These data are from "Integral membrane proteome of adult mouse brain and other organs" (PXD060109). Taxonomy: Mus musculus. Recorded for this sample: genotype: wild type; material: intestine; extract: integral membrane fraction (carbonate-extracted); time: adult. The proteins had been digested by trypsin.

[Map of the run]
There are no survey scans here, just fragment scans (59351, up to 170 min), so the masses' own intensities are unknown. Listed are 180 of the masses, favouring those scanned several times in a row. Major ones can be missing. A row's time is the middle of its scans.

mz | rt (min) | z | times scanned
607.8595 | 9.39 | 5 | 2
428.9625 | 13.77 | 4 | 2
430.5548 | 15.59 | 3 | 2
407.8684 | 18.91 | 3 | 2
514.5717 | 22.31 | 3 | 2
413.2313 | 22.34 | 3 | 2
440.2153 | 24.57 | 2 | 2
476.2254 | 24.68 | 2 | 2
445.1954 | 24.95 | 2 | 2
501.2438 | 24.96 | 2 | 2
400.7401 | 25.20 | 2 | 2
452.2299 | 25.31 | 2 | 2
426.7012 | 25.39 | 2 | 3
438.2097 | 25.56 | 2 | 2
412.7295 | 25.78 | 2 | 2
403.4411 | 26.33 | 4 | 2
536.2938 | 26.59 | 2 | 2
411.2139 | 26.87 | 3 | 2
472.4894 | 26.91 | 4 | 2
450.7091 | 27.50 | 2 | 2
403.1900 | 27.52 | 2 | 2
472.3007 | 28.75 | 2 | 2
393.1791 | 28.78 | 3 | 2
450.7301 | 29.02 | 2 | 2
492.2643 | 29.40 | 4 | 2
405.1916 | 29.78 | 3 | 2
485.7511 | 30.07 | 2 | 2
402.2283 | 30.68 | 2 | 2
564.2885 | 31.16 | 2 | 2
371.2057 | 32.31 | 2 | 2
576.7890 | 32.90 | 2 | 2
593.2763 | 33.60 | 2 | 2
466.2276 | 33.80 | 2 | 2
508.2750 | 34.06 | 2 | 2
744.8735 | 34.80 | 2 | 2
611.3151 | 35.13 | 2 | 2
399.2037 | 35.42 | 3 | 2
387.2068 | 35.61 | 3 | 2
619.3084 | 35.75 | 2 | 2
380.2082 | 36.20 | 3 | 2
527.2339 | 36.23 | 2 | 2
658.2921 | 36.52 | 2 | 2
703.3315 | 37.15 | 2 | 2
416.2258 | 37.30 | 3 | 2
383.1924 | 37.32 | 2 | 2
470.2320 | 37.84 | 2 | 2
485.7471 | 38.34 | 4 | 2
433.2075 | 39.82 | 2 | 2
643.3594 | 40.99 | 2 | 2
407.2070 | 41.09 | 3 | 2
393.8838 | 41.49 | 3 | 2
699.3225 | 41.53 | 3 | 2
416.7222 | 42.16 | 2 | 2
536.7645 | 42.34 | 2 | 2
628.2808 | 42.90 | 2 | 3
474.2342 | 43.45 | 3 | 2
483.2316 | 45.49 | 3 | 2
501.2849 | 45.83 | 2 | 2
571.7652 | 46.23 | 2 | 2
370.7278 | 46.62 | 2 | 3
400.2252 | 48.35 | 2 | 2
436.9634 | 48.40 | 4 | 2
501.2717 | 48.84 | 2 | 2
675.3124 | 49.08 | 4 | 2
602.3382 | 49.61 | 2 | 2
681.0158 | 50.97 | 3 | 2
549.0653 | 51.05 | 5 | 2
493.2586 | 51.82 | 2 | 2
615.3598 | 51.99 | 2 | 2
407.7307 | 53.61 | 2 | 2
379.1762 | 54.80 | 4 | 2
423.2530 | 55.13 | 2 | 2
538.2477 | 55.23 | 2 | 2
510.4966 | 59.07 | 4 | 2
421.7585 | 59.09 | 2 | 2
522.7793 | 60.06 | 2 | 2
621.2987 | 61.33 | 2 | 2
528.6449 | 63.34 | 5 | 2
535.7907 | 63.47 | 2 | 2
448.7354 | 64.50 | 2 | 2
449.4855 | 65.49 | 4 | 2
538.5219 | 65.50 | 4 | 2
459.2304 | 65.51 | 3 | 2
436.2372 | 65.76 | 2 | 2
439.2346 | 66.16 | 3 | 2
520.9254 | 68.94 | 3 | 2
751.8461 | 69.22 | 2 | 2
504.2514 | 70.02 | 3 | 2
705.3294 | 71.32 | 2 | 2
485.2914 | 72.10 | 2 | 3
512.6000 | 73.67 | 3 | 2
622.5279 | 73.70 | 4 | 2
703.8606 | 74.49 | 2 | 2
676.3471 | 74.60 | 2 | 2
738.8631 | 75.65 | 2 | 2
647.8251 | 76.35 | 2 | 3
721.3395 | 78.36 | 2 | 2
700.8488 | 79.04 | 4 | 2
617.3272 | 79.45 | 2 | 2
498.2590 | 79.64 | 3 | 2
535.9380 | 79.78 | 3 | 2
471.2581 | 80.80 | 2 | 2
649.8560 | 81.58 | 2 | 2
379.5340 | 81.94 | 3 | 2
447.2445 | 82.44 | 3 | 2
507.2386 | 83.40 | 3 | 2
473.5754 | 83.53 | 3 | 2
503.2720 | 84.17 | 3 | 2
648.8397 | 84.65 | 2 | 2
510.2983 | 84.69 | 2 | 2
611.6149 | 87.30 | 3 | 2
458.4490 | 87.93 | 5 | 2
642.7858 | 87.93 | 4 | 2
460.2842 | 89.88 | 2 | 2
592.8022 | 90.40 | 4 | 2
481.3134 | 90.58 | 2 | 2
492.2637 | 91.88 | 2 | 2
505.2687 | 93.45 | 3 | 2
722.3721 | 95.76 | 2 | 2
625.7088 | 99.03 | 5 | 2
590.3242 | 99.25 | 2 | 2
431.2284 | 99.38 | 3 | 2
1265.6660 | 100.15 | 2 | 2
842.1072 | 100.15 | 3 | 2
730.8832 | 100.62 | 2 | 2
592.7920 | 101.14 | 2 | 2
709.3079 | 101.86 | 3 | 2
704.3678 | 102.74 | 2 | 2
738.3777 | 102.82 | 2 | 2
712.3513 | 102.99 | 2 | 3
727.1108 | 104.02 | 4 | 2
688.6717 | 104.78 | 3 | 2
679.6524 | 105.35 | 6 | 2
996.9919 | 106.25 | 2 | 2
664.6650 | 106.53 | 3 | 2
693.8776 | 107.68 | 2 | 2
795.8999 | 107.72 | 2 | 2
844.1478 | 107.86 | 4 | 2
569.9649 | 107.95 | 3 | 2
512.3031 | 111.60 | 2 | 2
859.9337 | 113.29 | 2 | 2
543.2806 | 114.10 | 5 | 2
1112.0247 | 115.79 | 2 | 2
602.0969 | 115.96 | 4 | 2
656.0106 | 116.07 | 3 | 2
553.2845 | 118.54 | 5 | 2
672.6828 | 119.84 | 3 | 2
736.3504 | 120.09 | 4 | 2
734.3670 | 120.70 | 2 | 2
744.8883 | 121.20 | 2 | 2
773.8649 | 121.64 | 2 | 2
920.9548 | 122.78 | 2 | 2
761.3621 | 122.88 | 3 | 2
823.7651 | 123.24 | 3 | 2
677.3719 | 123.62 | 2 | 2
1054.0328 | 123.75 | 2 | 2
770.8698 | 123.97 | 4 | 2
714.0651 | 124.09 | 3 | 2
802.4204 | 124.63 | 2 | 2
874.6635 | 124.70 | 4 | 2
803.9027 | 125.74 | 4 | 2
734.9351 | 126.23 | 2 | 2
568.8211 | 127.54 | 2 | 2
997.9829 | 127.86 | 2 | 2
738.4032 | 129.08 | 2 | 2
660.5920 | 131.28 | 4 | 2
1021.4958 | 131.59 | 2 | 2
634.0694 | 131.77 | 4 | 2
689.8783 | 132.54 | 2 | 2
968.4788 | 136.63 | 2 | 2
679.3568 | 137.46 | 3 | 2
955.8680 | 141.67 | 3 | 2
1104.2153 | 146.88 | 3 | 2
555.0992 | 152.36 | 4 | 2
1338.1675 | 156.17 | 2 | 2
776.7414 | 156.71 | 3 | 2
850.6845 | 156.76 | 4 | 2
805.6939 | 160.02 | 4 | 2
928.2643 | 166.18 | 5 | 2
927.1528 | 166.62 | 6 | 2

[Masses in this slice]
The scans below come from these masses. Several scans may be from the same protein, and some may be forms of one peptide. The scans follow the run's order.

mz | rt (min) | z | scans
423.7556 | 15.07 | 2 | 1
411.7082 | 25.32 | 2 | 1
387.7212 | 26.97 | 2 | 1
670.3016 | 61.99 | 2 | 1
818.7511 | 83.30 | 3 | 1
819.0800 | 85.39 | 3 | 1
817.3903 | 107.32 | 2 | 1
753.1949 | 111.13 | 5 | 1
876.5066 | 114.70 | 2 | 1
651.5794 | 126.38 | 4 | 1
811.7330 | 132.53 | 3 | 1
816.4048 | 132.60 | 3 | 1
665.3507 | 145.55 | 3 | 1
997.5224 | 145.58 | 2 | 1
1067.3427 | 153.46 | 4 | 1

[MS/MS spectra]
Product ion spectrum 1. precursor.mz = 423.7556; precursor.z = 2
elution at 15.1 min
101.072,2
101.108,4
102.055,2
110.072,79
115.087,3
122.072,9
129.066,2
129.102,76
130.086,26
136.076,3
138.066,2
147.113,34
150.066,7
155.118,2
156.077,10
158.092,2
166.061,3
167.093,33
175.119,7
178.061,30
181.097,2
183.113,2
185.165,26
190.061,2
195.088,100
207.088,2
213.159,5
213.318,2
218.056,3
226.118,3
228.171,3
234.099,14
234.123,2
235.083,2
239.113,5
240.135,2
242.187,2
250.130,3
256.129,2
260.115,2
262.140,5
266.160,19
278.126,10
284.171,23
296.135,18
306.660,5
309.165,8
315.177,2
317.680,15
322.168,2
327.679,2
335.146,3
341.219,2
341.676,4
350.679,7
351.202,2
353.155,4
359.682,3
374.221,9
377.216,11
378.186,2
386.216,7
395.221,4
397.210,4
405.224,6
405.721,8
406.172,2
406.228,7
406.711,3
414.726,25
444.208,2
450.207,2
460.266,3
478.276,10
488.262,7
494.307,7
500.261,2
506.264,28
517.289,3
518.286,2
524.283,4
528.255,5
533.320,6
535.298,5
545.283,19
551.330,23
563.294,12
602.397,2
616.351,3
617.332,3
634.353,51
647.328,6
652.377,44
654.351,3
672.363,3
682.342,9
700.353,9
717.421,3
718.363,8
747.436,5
Matched peaks:
634.353  y5
185.165  a2
317.680  y5++
377.216  y3
374.221  y6++
309.165  y5-NH3++
175.119  y1
747.436  y6
213.159  b2
101.108  imm(K)
617.332  y5-NH3
102.055  imm(E)
158.092  y1-NH3
Shortlist: {"VIKETTR": 0.95}
Protein: Mitochondrial carrier homolog 2 (Mtch2, Q791V5)

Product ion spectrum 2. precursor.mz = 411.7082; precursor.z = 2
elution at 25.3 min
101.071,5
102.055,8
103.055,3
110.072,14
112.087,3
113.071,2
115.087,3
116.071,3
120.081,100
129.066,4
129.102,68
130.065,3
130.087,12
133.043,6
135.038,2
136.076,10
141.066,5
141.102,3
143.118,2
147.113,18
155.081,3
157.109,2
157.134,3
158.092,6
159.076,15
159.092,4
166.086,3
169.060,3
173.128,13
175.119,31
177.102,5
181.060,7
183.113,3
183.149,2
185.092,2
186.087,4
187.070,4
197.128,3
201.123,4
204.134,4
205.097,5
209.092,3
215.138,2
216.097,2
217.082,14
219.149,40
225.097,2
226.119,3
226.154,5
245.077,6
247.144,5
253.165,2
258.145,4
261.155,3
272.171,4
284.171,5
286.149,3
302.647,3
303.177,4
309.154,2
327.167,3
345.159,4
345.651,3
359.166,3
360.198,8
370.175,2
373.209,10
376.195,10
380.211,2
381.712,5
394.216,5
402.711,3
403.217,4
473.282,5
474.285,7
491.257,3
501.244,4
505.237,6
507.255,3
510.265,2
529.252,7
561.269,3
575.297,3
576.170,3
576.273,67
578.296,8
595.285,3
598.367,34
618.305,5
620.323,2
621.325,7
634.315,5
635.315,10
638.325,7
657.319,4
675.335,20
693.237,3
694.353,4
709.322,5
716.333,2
Matched peaks:
120.081  imm(F)
576.273  y5
219.149  a2
175.119  y1
675.335  y6
376.195  y3
102.055  imm(E)
505.237  y4
158.092  y1-NH3
247.144  b2
112.087  imm(R-NH3)
359.166  y3-NH3
561.269  b5
157.109  y1-H2O
Shortlist: {"FVAENSR": 0.99}
Protein: Queuosine 5'-phosphate N-glycosylase/hydrolase (QNG1, G3X8U3)

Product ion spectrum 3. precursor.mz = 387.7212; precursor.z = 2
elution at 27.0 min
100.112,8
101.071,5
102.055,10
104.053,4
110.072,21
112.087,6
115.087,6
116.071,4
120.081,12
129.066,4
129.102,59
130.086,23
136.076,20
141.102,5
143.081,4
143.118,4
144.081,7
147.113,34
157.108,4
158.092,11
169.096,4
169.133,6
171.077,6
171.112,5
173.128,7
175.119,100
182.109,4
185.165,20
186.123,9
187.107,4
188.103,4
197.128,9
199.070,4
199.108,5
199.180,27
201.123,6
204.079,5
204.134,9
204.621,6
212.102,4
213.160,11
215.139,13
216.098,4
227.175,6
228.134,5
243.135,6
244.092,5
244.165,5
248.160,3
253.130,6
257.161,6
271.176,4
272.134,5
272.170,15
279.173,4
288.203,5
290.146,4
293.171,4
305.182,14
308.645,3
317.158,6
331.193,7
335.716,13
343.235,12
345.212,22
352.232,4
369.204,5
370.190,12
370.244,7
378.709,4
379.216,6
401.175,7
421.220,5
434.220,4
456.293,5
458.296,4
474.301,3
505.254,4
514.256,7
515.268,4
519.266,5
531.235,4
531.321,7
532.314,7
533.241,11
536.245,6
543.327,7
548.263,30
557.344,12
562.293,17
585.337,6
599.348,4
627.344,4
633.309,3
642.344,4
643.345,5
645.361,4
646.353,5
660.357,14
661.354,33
Matched peaks:
129.102  y1-H2O
147.113  y1
661.354  y6
548.263  y5
199.180  a2
130.086  y1-NH3
305.182  y3
102.055  imm(E)
186.123  y2-H2O
204.134  y2
227.175  b2
643.345  y6-H2O
434.220  y4
187.107  y2-NH3
531.235  y5-NH3
Shortlist: {"ILNETGK": 0.99}
Protein: Queuosine 5'-phosphate N-glycosylase/hydrolase (QNG1, G3X8U3)

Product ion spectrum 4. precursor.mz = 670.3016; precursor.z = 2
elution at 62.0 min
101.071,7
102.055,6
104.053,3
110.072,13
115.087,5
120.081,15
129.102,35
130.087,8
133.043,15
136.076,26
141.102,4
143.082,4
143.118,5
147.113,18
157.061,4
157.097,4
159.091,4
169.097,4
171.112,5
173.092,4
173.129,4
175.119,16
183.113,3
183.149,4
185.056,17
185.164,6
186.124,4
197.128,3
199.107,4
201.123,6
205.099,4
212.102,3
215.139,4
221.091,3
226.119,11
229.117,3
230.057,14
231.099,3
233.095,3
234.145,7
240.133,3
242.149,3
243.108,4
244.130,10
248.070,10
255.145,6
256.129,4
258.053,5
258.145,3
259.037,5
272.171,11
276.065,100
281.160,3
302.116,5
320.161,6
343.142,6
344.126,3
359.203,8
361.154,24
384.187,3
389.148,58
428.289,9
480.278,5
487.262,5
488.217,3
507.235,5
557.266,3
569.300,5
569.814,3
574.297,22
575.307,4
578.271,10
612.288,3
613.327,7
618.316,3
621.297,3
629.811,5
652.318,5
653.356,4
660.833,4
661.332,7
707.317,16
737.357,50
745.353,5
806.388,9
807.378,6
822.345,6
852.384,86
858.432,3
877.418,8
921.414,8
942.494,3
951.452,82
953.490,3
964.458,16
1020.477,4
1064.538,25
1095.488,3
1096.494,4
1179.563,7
Matched peaks:
276.065  b2
852.384  y7
951.452  y8
389.148  b3
737.357  y6
136.076  imm(Y)
1064.538  y9
361.154  a3
574.297  y5
175.119  y1
133.043  a1
272.171  y2
248.070  a2
359.203  y3
101.071  imm(Q)
1179.563  y10
201.123  int(DI-CO)
255.145  y2-NH3
487.262  y4
258.053  b2-H2O
557.266  y5-NH3
488.217  b4
229.117  int(DI)
Shortlist: {"C(+57.02)DIVDYSQSPR": 0.99}
Protein: Very long chain fatty acid elongase 7 (Elovl7, Q9D2Y9)
Probable second peptide in the scan: AATMSAVEAATC(+57.02)R/2 at m/z 669.81, with b2 143.082, b3 244.130, y4 507.235, y5 578.271, y6 707.317, y7 806.388, y8 877.418, y9 964.458, y10 1095.488

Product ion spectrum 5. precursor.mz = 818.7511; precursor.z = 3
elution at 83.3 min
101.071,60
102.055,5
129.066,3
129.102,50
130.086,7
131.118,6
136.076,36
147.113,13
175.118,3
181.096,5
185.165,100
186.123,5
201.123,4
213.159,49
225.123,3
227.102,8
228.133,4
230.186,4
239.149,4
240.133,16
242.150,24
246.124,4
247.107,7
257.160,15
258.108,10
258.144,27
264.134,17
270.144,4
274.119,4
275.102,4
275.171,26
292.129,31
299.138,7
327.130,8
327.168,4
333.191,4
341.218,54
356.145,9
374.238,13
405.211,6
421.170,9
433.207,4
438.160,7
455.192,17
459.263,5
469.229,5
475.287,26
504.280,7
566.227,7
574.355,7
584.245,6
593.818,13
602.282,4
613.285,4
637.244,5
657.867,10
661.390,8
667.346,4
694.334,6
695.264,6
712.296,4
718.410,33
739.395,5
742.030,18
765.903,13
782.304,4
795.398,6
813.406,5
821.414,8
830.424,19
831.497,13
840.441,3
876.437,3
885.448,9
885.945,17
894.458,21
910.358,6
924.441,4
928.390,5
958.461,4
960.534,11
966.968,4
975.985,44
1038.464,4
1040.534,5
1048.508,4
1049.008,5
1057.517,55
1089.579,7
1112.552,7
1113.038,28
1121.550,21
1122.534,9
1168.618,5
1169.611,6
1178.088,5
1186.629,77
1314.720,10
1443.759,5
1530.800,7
Matched peaks:
185.165  a2
1186.629  y11
101.071  imm(Q)
1057.517  y18++
341.218  b3
129.102  y1-H2O
213.159  b2
975.985  y17++
136.076  imm(Y)
718.410  y7
292.129  int(QY)
1113.038  y19-NH3++
258.144  y2-NH3
275.171  y2
475.287  y4
242.150  int(LQ)
894.458  y16++
1121.550  y19++
830.424  y15++
885.945  y16-NH3++
264.134  int(QY-CO)
455.192  int(QYY)
257.160  y2-H2O
765.903  y14++
831.497  y8
593.818  y11++
374.238  y3
147.113  y1
960.534  y9
258.108  int(QE)
657.867  y12++
1314.720  y12
421.170  int(YQE)
356.145  int(PEE)
885.448  y16-H2O++
821.414  y15-H2O++
227.102  int(PE)
661.390  y6
504.280  b4
574.355  y5
1530.800  y14
130.086  y1-NH3
1089.579  y10
405.211  int(LQY)
795.398  b6
1169.611  y11-NH3
1049.008  y18-NH3++
469.229  int(PEEL)
102.055  imm(E)
1443.759  y13
1178.088  y20++
1168.618  y11-H2O
228.133  int(VQ)
201.123  int(VT)
613.285  int(PEELGS)
924.441  b7
1048.508  y18-H2O++
667.346  b5
Shortlist: {"VLQYYQESEKPEELGSVTVQK": 0.99}
Protein: Mitochondrial carrier homolog 2 (Mtch2, Q791V5)

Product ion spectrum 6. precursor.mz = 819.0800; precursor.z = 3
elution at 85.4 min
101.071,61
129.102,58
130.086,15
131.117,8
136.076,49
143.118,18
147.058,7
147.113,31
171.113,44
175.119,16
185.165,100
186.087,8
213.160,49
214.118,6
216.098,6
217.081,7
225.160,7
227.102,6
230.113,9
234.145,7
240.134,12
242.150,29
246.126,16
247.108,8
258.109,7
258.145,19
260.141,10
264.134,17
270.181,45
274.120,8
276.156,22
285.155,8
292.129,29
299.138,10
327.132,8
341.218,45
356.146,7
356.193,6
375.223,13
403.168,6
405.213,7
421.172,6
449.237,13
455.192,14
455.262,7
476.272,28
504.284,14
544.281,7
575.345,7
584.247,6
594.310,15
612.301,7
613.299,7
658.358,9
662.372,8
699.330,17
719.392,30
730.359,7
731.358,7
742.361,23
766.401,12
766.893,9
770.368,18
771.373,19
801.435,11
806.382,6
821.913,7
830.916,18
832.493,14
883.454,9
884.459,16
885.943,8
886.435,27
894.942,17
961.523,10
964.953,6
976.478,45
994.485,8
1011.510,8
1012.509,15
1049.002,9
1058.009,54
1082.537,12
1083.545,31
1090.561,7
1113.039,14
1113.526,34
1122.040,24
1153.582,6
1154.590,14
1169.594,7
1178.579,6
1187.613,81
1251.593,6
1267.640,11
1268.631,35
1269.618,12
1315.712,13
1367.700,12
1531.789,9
Compared with scan 5, this peptide measures about 0.99 Da heavier. Recurring here: scan 5's b2, b3, b4 and y1. Shifted by that mass: scan 5's y2 to 276.156, y3 to 375.223, y4 to 476.272, y5 to 575.345, y6 to 662.372.
Matched peaks:
185.165  a2
1187.613  y11
101.071  imm(Q)
129.102  y1-H2O
1058.009  y18++
136.076  imm(Y)
213.160  b2
976.478  y17++
341.218  b3
171.113  int(LG)
1113.526  y19-NH3++
147.113  y1
719.392  y7
292.129  int(QY)
242.150  int(LQ)
476.272  y4
886.435  y16-NH3++
1122.040  y19++
276.156  y2
258.145  y2-H2O
143.118  int(LG-CO)
830.916  y15++
264.134  int(QY-CO)
894.942  y16++
594.310  y11++
130.086  y1-NH3
504.284  b4
455.192  int(QYY)
1113.039  y19-H2O++
1315.712  y12
375.223  y3
766.401  y14++
961.523  y9
299.138  int(YY-CO)
1531.789  y14
230.113  int(QE-CO)
1049.002  y18-H2O++
658.358  y12++
885.943  y16-H2O++
327.132  int(YY)
662.372  y6
258.109  int(QE)
575.345  y5
356.146  int(PEE)
821.913  y15-H2O++
1090.561  y10
217.081  int(ES)
405.213  int(LQY)
1169.594  y11-H2O
227.102  int(PE)
421.172  int(YQE)
1251.593  b10-NH3
1178.579  y20++
Shortlist: {"VLQYYQESEKPEELGSVTVQ(+0.98)K": 0.99}
Protein: Mitochondrial carrier homolog 2 (Mtch2, Q791V5)

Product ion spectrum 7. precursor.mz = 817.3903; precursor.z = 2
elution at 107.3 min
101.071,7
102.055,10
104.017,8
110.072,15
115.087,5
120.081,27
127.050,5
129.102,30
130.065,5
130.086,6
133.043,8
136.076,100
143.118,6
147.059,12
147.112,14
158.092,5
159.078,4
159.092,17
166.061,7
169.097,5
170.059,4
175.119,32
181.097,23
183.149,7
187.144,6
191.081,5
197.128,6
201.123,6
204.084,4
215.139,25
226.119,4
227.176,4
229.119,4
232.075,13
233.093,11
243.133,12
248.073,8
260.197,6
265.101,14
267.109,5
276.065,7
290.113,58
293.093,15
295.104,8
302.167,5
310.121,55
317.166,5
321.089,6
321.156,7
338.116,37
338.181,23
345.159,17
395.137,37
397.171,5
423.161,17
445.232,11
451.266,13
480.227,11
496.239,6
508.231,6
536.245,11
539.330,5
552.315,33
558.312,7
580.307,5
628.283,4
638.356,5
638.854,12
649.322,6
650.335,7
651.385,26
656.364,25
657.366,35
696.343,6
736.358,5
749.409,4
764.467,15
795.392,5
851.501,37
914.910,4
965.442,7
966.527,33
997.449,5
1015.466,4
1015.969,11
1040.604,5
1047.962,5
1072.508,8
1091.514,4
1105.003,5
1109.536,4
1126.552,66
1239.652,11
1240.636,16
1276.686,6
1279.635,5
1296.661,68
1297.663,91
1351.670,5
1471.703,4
Matched peaks:
136.076  imm(Y)
1297.663  y11 iso1
1296.661  y11
1126.552  y9
310.121  a2
338.116  b2
395.137  b3
851.501  y7
552.315  y4
966.527  y8
175.119  y1
651.385  y5
215.139  int(TI)
338.181  y2
345.159  int(C(+71.04)GL)
764.467  y6
451.266  y3
232.075  int(C(+71.04)G)
1239.652  y10
480.227  a4
133.043  imm(C(cam))
321.156  y2-NH3
276.065  int(C(+57.02)D)
197.128  int(TI-H2O)
508.231  b4
201.123  int(SI)
187.144  int(TI-CO)
1279.635  y11-NH3
158.092  y1-NH3
1109.536  y9-NH3
Shortlist: {"YC(+71.04)GLC(+57.02)DSIVTIYR": 0.75}
Protein: Mitochondrial carrier homolog 2 (Mtch2, Q791V5), if the peptide is right

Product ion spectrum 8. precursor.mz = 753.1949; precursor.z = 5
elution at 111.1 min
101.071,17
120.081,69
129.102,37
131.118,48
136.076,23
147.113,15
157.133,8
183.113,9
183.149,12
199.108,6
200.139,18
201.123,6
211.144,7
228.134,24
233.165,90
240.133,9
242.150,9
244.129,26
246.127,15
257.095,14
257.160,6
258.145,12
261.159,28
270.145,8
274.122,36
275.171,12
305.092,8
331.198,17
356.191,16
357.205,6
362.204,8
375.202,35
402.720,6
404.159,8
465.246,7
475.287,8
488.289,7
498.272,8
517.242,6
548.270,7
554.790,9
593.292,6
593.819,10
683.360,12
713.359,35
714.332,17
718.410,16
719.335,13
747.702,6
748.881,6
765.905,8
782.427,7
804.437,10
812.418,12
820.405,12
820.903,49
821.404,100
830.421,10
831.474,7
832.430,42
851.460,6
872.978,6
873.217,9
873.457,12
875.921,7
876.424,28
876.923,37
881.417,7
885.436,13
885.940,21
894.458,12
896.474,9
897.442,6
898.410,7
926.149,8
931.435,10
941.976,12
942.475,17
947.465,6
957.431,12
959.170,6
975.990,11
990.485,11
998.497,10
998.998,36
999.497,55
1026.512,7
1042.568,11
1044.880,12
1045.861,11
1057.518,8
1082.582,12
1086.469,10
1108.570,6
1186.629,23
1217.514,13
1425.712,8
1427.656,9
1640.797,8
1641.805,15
Relative to scan 5, the neutral mass is about 1307.71 Da heavier. Shared peaks include scan 5's y7, y11, y11++, y14++, y15++, y16++, y17++ and y18++.
Matched peaks:
129.102  y1-H2O
274.122  b2
244.129  int(SGV)
1186.629  y11
136.076  imm(Y)
885.940  y16-NH3++
331.198  y6++
101.071  imm(Q)
718.410  y7
147.113  y1
246.127  a2
258.145  y2-NH3
275.171  y2
1044.880  y28+++
894.458  y16++
1082.582  y29+++
975.990  y17++
830.421  y15++
593.819  y11++
926.149  y24+++
1057.518  y18++
404.159  int(C(+57.02)SGV)
475.287  y4
305.092  int(C(+57.02)SG)
765.905  y14++
517.242  b5
257.160  y2-H2O
959.170  y25+++
Shortlist: {"LC(+57.02)SGVLGTVVHGKVLQYYQESEKPEELGSVTVQK": 0.90}
Protein: Mitochondrial carrier homolog 2 (Mtch2, Q791V5)
Probable second peptide in the scan: YREVNGLPIMESNYFDPSK/3 at m/z 753.70, with y5 593.292, b7 832.430, y8 957.431, b9 1042.568, y9 1086.469, y10 1217.514, y12 1427.656

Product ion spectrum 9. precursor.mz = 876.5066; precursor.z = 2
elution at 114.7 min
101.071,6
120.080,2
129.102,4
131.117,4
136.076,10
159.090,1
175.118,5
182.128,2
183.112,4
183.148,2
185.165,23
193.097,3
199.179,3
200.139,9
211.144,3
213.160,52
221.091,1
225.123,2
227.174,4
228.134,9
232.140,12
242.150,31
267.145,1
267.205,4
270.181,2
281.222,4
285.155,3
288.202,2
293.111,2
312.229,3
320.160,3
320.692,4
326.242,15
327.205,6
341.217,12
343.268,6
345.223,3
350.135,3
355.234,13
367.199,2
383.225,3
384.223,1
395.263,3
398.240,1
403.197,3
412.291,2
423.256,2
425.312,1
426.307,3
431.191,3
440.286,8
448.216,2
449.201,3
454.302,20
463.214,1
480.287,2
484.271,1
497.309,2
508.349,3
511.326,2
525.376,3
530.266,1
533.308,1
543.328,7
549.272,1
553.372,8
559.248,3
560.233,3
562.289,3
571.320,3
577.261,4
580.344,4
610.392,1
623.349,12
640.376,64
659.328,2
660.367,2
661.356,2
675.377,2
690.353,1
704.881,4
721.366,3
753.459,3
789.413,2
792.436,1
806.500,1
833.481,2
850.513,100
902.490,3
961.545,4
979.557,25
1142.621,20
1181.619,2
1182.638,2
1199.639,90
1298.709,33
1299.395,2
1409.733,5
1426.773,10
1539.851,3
Matched peaks:
850.513  y8
1199.639  y11
640.376  y6
213.160  b2
1298.709  y12
242.150  int(IQ)
979.557  y9
185.165  a2
454.302  b4
1142.621  y10
326.242  b3
355.234  int(LIQ)
341.217  int(IQV)
232.140  y2
623.349  y6-NH3
1426.773  y13
136.076  imm(Y)
200.139  int(QV-CO)
228.134  int(QV)
553.372  b5
543.328  y5
101.071  imm(Q)
1409.733  y13-NH3
175.118  y1
704.881  y13-H2O++
961.545  y9-H2O
227.174  int(LI)
525.376  a5
285.155  int(QVG)
1539.851  y14
426.307  a4
449.201  int(VGYE)
345.223  y3
211.144  int(PL)
350.135  int(GYE)
199.179  int(LI-CO)
902.490  b8
193.097  int(GY-CO)
753.459  y7
320.160  int(VGY)
833.481  y8-NH3
1181.619  y11-H2O
448.216  int(QVGY)
293.111  int(YE)
183.148  int(PL-CO)
398.240  int(IQVG)
221.091  int(GY)
610.392  b6
Shortlist: {"VLIQVGYEPLPPTIGR": 0.99}
Protein: Mitochondrial carrier homolog 2 (Mtch2, Q791V5)

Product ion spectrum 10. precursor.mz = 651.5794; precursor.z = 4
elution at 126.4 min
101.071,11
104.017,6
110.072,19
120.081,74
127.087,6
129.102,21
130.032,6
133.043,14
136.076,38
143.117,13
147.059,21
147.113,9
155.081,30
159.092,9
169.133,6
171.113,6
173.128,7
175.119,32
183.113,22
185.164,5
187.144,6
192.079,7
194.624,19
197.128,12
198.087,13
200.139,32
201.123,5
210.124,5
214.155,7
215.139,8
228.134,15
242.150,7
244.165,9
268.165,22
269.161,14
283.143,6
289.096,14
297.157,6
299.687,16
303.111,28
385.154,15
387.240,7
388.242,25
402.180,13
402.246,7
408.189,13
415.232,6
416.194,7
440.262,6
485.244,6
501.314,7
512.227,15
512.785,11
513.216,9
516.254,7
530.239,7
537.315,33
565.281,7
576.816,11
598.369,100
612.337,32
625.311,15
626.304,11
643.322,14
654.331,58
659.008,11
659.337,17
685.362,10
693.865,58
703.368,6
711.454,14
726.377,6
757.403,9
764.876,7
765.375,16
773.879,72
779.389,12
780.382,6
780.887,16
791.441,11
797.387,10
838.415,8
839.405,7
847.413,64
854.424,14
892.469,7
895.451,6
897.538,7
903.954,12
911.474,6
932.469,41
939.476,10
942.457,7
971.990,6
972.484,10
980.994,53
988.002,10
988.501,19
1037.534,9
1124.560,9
Matched peaks:
120.081  imm(F)
773.879  y13++
847.413  y14++
654.331  y17+++
693.865  y12++
980.994  y17++
932.469  y16++
136.076  imm(Y)
200.139  a2
175.119  y1
612.337  y11++
155.081  int(PG)
303.111  int(C(+71.04)Q)
388.242  y3
183.113  int(SI-H2O)
268.165  int(LPG)
110.072  imm(H)
194.624  y3++
512.227  b4-H2O
625.311  b5-H2O
385.154  b3-NH3
228.134  b2
643.322  b5
133.043  imm(C(cam))
143.117  int(GL-CO)
402.180  b3
903.954  y15++
779.389  b7-H2O
512.785  y9++
576.816  y10++
101.071  a1
972.484  y17-NH3++
513.216  b4-NH3
1037.534  y18++
838.415  y14-H2O++
892.469  b8-H2O
565.281  y14+++
214.155  int(QL-CO)
530.239  b4
416.194  int(C(+71.04)QL)
764.876  y13-H2O++
173.128  int(SI-CO)
516.254  y13+++
242.150  int(QL)
942.457  b16-NH3++
415.232  int(PGLF)
127.087  int(PG-CO)
971.990  y17-H2O++
171.113  int(GL)
895.451  y15-NH3++
210.124  b2-H2O
201.123  int(SI)
Shortlist: {"QVC(+71.04)QLPGLFC(+57.02)YAQHIASIDGRR": 0.90}
Protein: Mitochondrial carrier homolog 2 (Mtch2, Q791V5)

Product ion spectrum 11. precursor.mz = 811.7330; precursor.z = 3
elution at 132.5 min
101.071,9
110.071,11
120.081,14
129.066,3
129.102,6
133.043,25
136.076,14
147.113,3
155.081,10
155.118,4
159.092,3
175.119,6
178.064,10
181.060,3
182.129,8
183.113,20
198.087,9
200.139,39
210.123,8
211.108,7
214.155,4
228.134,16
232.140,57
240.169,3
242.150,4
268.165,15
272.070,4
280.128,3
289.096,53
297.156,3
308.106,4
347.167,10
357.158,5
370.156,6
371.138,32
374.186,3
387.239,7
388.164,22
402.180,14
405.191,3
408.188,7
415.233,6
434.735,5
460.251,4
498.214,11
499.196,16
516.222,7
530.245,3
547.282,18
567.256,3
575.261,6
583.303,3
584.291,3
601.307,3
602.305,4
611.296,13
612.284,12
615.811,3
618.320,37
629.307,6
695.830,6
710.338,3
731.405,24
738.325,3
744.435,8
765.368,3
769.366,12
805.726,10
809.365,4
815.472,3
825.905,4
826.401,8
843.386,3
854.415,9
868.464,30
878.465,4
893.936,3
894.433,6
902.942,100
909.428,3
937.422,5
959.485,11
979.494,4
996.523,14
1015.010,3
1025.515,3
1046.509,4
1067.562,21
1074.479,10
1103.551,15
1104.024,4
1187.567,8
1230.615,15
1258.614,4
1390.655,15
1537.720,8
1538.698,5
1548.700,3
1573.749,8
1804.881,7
Matched peaks:
902.942  y16++
232.140  y2
289.096  int(C(+57.02)Q)
200.139  a2
618.320  y6
371.138  b3-NH3
868.464  y8
133.043  imm(C(cam))
731.405  y7
388.164  b3
1067.562  y10
547.282  y5
228.134  b2
499.196  b4-NH3
1390.655  y12
268.165  int(LPG)
1230.615  y11
120.081  imm(F)
996.523  y9
402.180  int(C(+57.02)QL)
136.076  imm(Y)
611.296  b5-H2O
769.366  y13++
612.284  b5-NH3
498.214  b4-H2O
959.485  y17++
110.071  imm(H)
347.167  y3
155.081  int(PG)
805.726  p-H2O+++
854.415  y15++
101.071  a1
1537.720  y13
826.401  y14++ iso1
210.123  b2-H2O
516.222  b4
211.108  b2-NH3
1804.881  y16
894.433  y16-NH3++
175.119  y1
629.307  b5
370.156  b3-H2O
695.830  y12++
575.261  int(PGLFC(+57.02))
415.233  int(PGLF)
434.735  y8++
825.905  y14++
979.494  y9-NH3
308.106  int(FC(+57.02))
460.251  y4
242.150  int(QL)
214.155  int(QL-CO)
738.325  int(PGLFC(+57.02)Y)
1015.010  y18-NH3++
893.936  y16-H2O++
843.386  b14-NH3++
765.368  b7-H2O
1025.515  b9-H2O
615.811  y11++
1548.700  b13-NH3
Shortlist: {"QVC(+57.02)QLPGLFC(+57.02)YAQHIASIDGR": 0.99}
Protein: Mitochondrial carrier homolog 2 (Mtch2, Q791V5)

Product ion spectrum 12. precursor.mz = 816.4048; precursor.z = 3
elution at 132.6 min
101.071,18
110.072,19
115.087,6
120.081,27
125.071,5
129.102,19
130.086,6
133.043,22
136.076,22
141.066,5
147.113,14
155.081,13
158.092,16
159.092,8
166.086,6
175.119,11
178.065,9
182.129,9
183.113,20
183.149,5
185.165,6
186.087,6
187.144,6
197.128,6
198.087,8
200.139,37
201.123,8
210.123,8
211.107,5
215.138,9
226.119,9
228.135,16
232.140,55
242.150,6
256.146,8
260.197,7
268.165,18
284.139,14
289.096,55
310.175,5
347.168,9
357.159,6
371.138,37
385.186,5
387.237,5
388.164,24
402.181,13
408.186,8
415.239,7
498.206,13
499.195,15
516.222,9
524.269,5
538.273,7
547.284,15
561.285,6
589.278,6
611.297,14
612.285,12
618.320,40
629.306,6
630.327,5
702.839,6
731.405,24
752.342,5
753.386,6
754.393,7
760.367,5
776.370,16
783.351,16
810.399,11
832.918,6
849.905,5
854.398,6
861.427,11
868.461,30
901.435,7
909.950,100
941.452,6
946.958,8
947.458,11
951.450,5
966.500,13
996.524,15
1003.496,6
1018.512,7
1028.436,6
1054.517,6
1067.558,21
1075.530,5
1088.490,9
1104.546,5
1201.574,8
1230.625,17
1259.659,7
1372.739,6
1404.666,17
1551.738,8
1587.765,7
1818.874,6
Against scan 11, this peptide measures about 14.02 Da heavier. The peaks in common include that scan's y3, y5, y6, y7, y8, y9, y10 and y11. Shifted by that mass, divided by the ion's charge: scan 11's y12 to 1404.666, y12++ to 702.839, y13 to 1551.738, y13++ to 776.370, y14++ to 832.918.
Matched peaks:
909.950  y16++
232.140  y2
289.096  int(C(+57.02)Q)
618.320  y6
200.139  a2
371.138  b3-NH3
868.461  y8
120.081  imm(F)
731.405  y7
388.164  b3
136.076  imm(Y)
133.043  imm(C(cam))
1067.558  y10
183.113  int(SI-H2O)
110.072  imm(H)
268.165  int(LPG)
101.071  a1
1404.666  y12
1230.625  y11
776.370  y13++
228.135  b2
158.092  y1-NH3
547.284  y5
996.524  y9
499.195  b4-NH3
611.297  b5-H2O
155.081  int(PG)
498.206  b4-H2O
402.181  int(C(+57.02)QL)
966.500  y17++
612.285  b5-NH3
861.427  y15++
810.399  p-H2O+++
175.119  y1
347.168  y3
516.222  b4
1551.738  y13
210.123  b2-H2O
201.123  int(SI)
901.435  y16-NH3++
629.306  b5
242.150  int(QL)
832.918  y14++
589.278  int(PGLFC(+71.04))
702.839  y12++
211.107  b2-NH3
849.905  b14-H2O++
752.342  int(PGLFC(+71.04)Y)
Shortlist: {"QVC(+57.02)QLPGLFC(+71.04)YAQHIASIDGR": 0.90}
Protein: Mitochondrial carrier homolog 2 (Mtch2, Q791V5)

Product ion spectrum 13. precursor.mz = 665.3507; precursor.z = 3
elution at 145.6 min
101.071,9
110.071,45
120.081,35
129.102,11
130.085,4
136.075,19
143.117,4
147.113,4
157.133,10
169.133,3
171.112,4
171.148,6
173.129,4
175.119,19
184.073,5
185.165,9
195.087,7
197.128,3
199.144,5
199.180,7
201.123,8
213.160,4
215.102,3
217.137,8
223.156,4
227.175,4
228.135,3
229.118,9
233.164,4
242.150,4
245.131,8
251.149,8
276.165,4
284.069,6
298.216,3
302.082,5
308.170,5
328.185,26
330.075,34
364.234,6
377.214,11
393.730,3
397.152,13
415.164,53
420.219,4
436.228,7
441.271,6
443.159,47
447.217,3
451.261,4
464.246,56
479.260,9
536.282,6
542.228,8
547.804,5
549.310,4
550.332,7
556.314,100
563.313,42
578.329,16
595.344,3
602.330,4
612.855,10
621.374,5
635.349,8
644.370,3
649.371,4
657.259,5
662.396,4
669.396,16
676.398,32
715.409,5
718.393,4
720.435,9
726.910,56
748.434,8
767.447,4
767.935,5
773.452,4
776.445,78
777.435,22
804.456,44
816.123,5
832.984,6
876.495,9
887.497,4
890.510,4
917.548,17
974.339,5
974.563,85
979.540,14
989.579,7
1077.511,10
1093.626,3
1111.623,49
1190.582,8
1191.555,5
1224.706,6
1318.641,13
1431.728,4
Matched peaks:
556.314  y10++
974.563  y9
776.445  y14++
726.910  y13++
464.246  y4
415.164  a4
1111.623  y10
443.159  b4
110.071  imm(H)
804.456  y7
563.313  y5
330.075  b3
676.398  y6
328.185  int(IVD)
175.119  y1
917.548  y8
669.396  y12++
1318.641  b12
377.214  y3
612.855  y11++
1077.511  b10
479.260  int(DLIH)
185.165  int(IV-CO)
229.118  int(DL)
101.071  imm(Q)
201.123  int(DL-CO)
542.228  b5
1190.582  b11
251.149  int(IH)
195.087  int(HG)
436.228  int(HGIQ)
199.180  int(LI-CO)
364.234  int(LIH)
1224.706  y11
832.984  y15++
441.271  int(IVDL)
302.082  a3
767.935  y14-NH3++
308.170  int(IHG)
547.804  y10-NH3++
657.259  b6
242.150  int(IQ)
1431.728  b13
213.160  int(IV)
143.117  int(GI-CO)
767.447  y14-H2O++
276.165  y2
223.156  int(IH-CO)
171.112  int(GI)
227.175  int(LI)
718.393  y13-NH3++
393.730  y7-H2O++
215.102  int(VD)
447.217  y4-NH3
Shortlist: {"C(+39.99)DAIVDLIHGIQIVSTTR": 0.70}
Protein: Nuclear pore membrane glycoprotein 210 (Nup210, Q9QY81), if the peptide is right

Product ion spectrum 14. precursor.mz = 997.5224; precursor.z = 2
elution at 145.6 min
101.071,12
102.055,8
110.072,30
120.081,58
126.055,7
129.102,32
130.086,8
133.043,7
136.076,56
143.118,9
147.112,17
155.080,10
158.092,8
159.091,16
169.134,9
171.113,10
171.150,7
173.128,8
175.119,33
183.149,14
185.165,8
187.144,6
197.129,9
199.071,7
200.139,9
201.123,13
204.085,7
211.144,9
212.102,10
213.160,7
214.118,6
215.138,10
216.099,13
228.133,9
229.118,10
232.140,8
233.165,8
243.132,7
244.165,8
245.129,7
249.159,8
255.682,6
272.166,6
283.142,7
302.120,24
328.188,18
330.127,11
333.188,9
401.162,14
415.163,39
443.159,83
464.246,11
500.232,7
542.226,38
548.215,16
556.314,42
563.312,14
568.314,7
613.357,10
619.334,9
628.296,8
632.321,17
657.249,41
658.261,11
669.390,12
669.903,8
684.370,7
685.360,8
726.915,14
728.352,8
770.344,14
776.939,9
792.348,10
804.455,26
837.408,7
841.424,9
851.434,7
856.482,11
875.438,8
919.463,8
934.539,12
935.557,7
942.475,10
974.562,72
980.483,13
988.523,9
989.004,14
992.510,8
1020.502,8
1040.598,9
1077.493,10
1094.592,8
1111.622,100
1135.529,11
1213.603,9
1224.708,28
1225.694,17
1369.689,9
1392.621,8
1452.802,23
Matched peaks:
1111.622  y10
443.159  b4
974.562  y9
556.314  y10++
657.249  b6
415.163  a4
542.226  b5
175.119  y1
110.072  imm(H)
1224.708  y11
804.455  y7
1452.802  y13
328.188  int(IVD)
770.344  b7
726.915  y13++
989.004  p-NH3++
563.312  y5
201.123  int(DL-CO)
669.390  y12++
101.071  imm(Q)
464.246  y4
171.113  int(GI)
1077.493  b10
229.118  int(DL)
988.523  p-H2O++
143.118  int(GI-CO)
1094.592  y10-NH3
185.165  int(IV-CO)
158.092  y1-NH3
851.434  b16-NH3++
213.160  int(IV)
Shortlist: {"C(+39.99)DAIVDLIHGIQIVSTTR": 0.70}
Protein: Nuclear pore membrane glycoprotein 210 (Nup210, Q9QY81), if the peptide is right

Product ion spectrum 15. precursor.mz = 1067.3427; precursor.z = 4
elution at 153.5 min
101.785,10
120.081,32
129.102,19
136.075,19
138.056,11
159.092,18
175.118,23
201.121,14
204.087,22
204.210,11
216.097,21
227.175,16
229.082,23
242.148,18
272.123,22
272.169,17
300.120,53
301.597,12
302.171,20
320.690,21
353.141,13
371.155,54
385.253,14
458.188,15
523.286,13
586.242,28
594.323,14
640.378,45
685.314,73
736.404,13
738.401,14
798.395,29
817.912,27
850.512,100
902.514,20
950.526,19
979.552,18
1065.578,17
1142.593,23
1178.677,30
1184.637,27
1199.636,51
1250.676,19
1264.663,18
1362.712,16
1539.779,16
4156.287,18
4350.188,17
Compared with scan 9, this peptide measures about 2514.34 Da heavier. The peaks in common include that scan's y1, y6, y8, y9 and y11.
Matched peaks:
850.512  y8
685.314  b7
371.155  b4
300.120  b3
1199.636  y11
640.378  y6
798.395  b8
586.242  b6
175.118  y1
229.082  b2
272.123  a3
320.690  y6++
216.097  int(SQ)
136.075  imm(Y)
979.552  y9
242.148  int(IQ)
272.169  y5++
227.175  int(LL)
458.188  b5
201.121  int(LS)
353.141  b4-H2O
Shortlist: {"(+42.01)-ADAASQVLLGSGLTILSQPLM(+15.99)YVKVLIQVGYEPLPPTIGR": 0.90}
Protein: Mitochondrial carrier homolog 2 (Mtch2, Q791V5)

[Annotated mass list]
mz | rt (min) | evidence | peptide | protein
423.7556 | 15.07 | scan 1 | VIKETTR | Mtch2
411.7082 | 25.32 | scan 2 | FVAENSR | QNG1
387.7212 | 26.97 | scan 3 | ILNETGK | QNG1
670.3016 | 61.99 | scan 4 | C(+57.02)DIVDYSQSPR | Elovl7
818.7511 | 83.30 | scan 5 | VLQYYQESEKPEELGSVTVQK | Mtch2
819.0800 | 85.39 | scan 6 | VLQYYQESEKPEELGSVTVQ(+0.98)K | Mtch2
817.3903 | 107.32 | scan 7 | YC(+71.04)GLC(+57.02)DSIVTIYR (uncertain) | Mtch2, if the peptide is right
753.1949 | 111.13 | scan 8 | LC(+57.02)SGVLGTVVHGKVLQYYQESEKPEELGSVTVQK | Mtch2
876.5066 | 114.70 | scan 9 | VLIQVGYEPLPPTIGR | Mtch2
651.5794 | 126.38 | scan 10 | QVC(+71.04)QLPGLFC(+57.02)YAQHIASIDGRR | Mtch2
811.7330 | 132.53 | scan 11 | QVC(+57.02)QLPGLFC(+57.02)YAQHIASIDGR | Mtch2
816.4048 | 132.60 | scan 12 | QVC(+57.02)QLPGLFC(+71.04)YAQHIASIDGR | Mtch2
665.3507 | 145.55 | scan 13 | C(+39.99)DAIVDLIHGIQIVSTTR (uncertain) | Nup210, if the peptide is right
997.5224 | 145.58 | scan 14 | C(+39.99)DAIVDLIHGIQIVSTTR (uncertain) | Nup210, if the peptide is right
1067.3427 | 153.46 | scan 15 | (+42.01)-ADAASQVLLGSGLTILSQPLM(+15.99)YVKVLIQVGYEPLPPTIGR | Mtch2

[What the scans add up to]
- Scans 1, 5, 6, 8, 9, 10, 11, 12 and 15: 7 peptides of Mitochondrial carrier homolog 2 (Mtch2, Q791V5). These scans cover residues 2-41, 47-68, 78-111 and 120-126 of its 303 residues. Scan 7 may belong here too.
- Scans 2 and 3: 2 peptides of Queuosine 5'-phosphate N-glycosylase/hydrolase (QNG1, G3X8U3). These scans cover residues 13-19 and 149-155 of its 338 residues.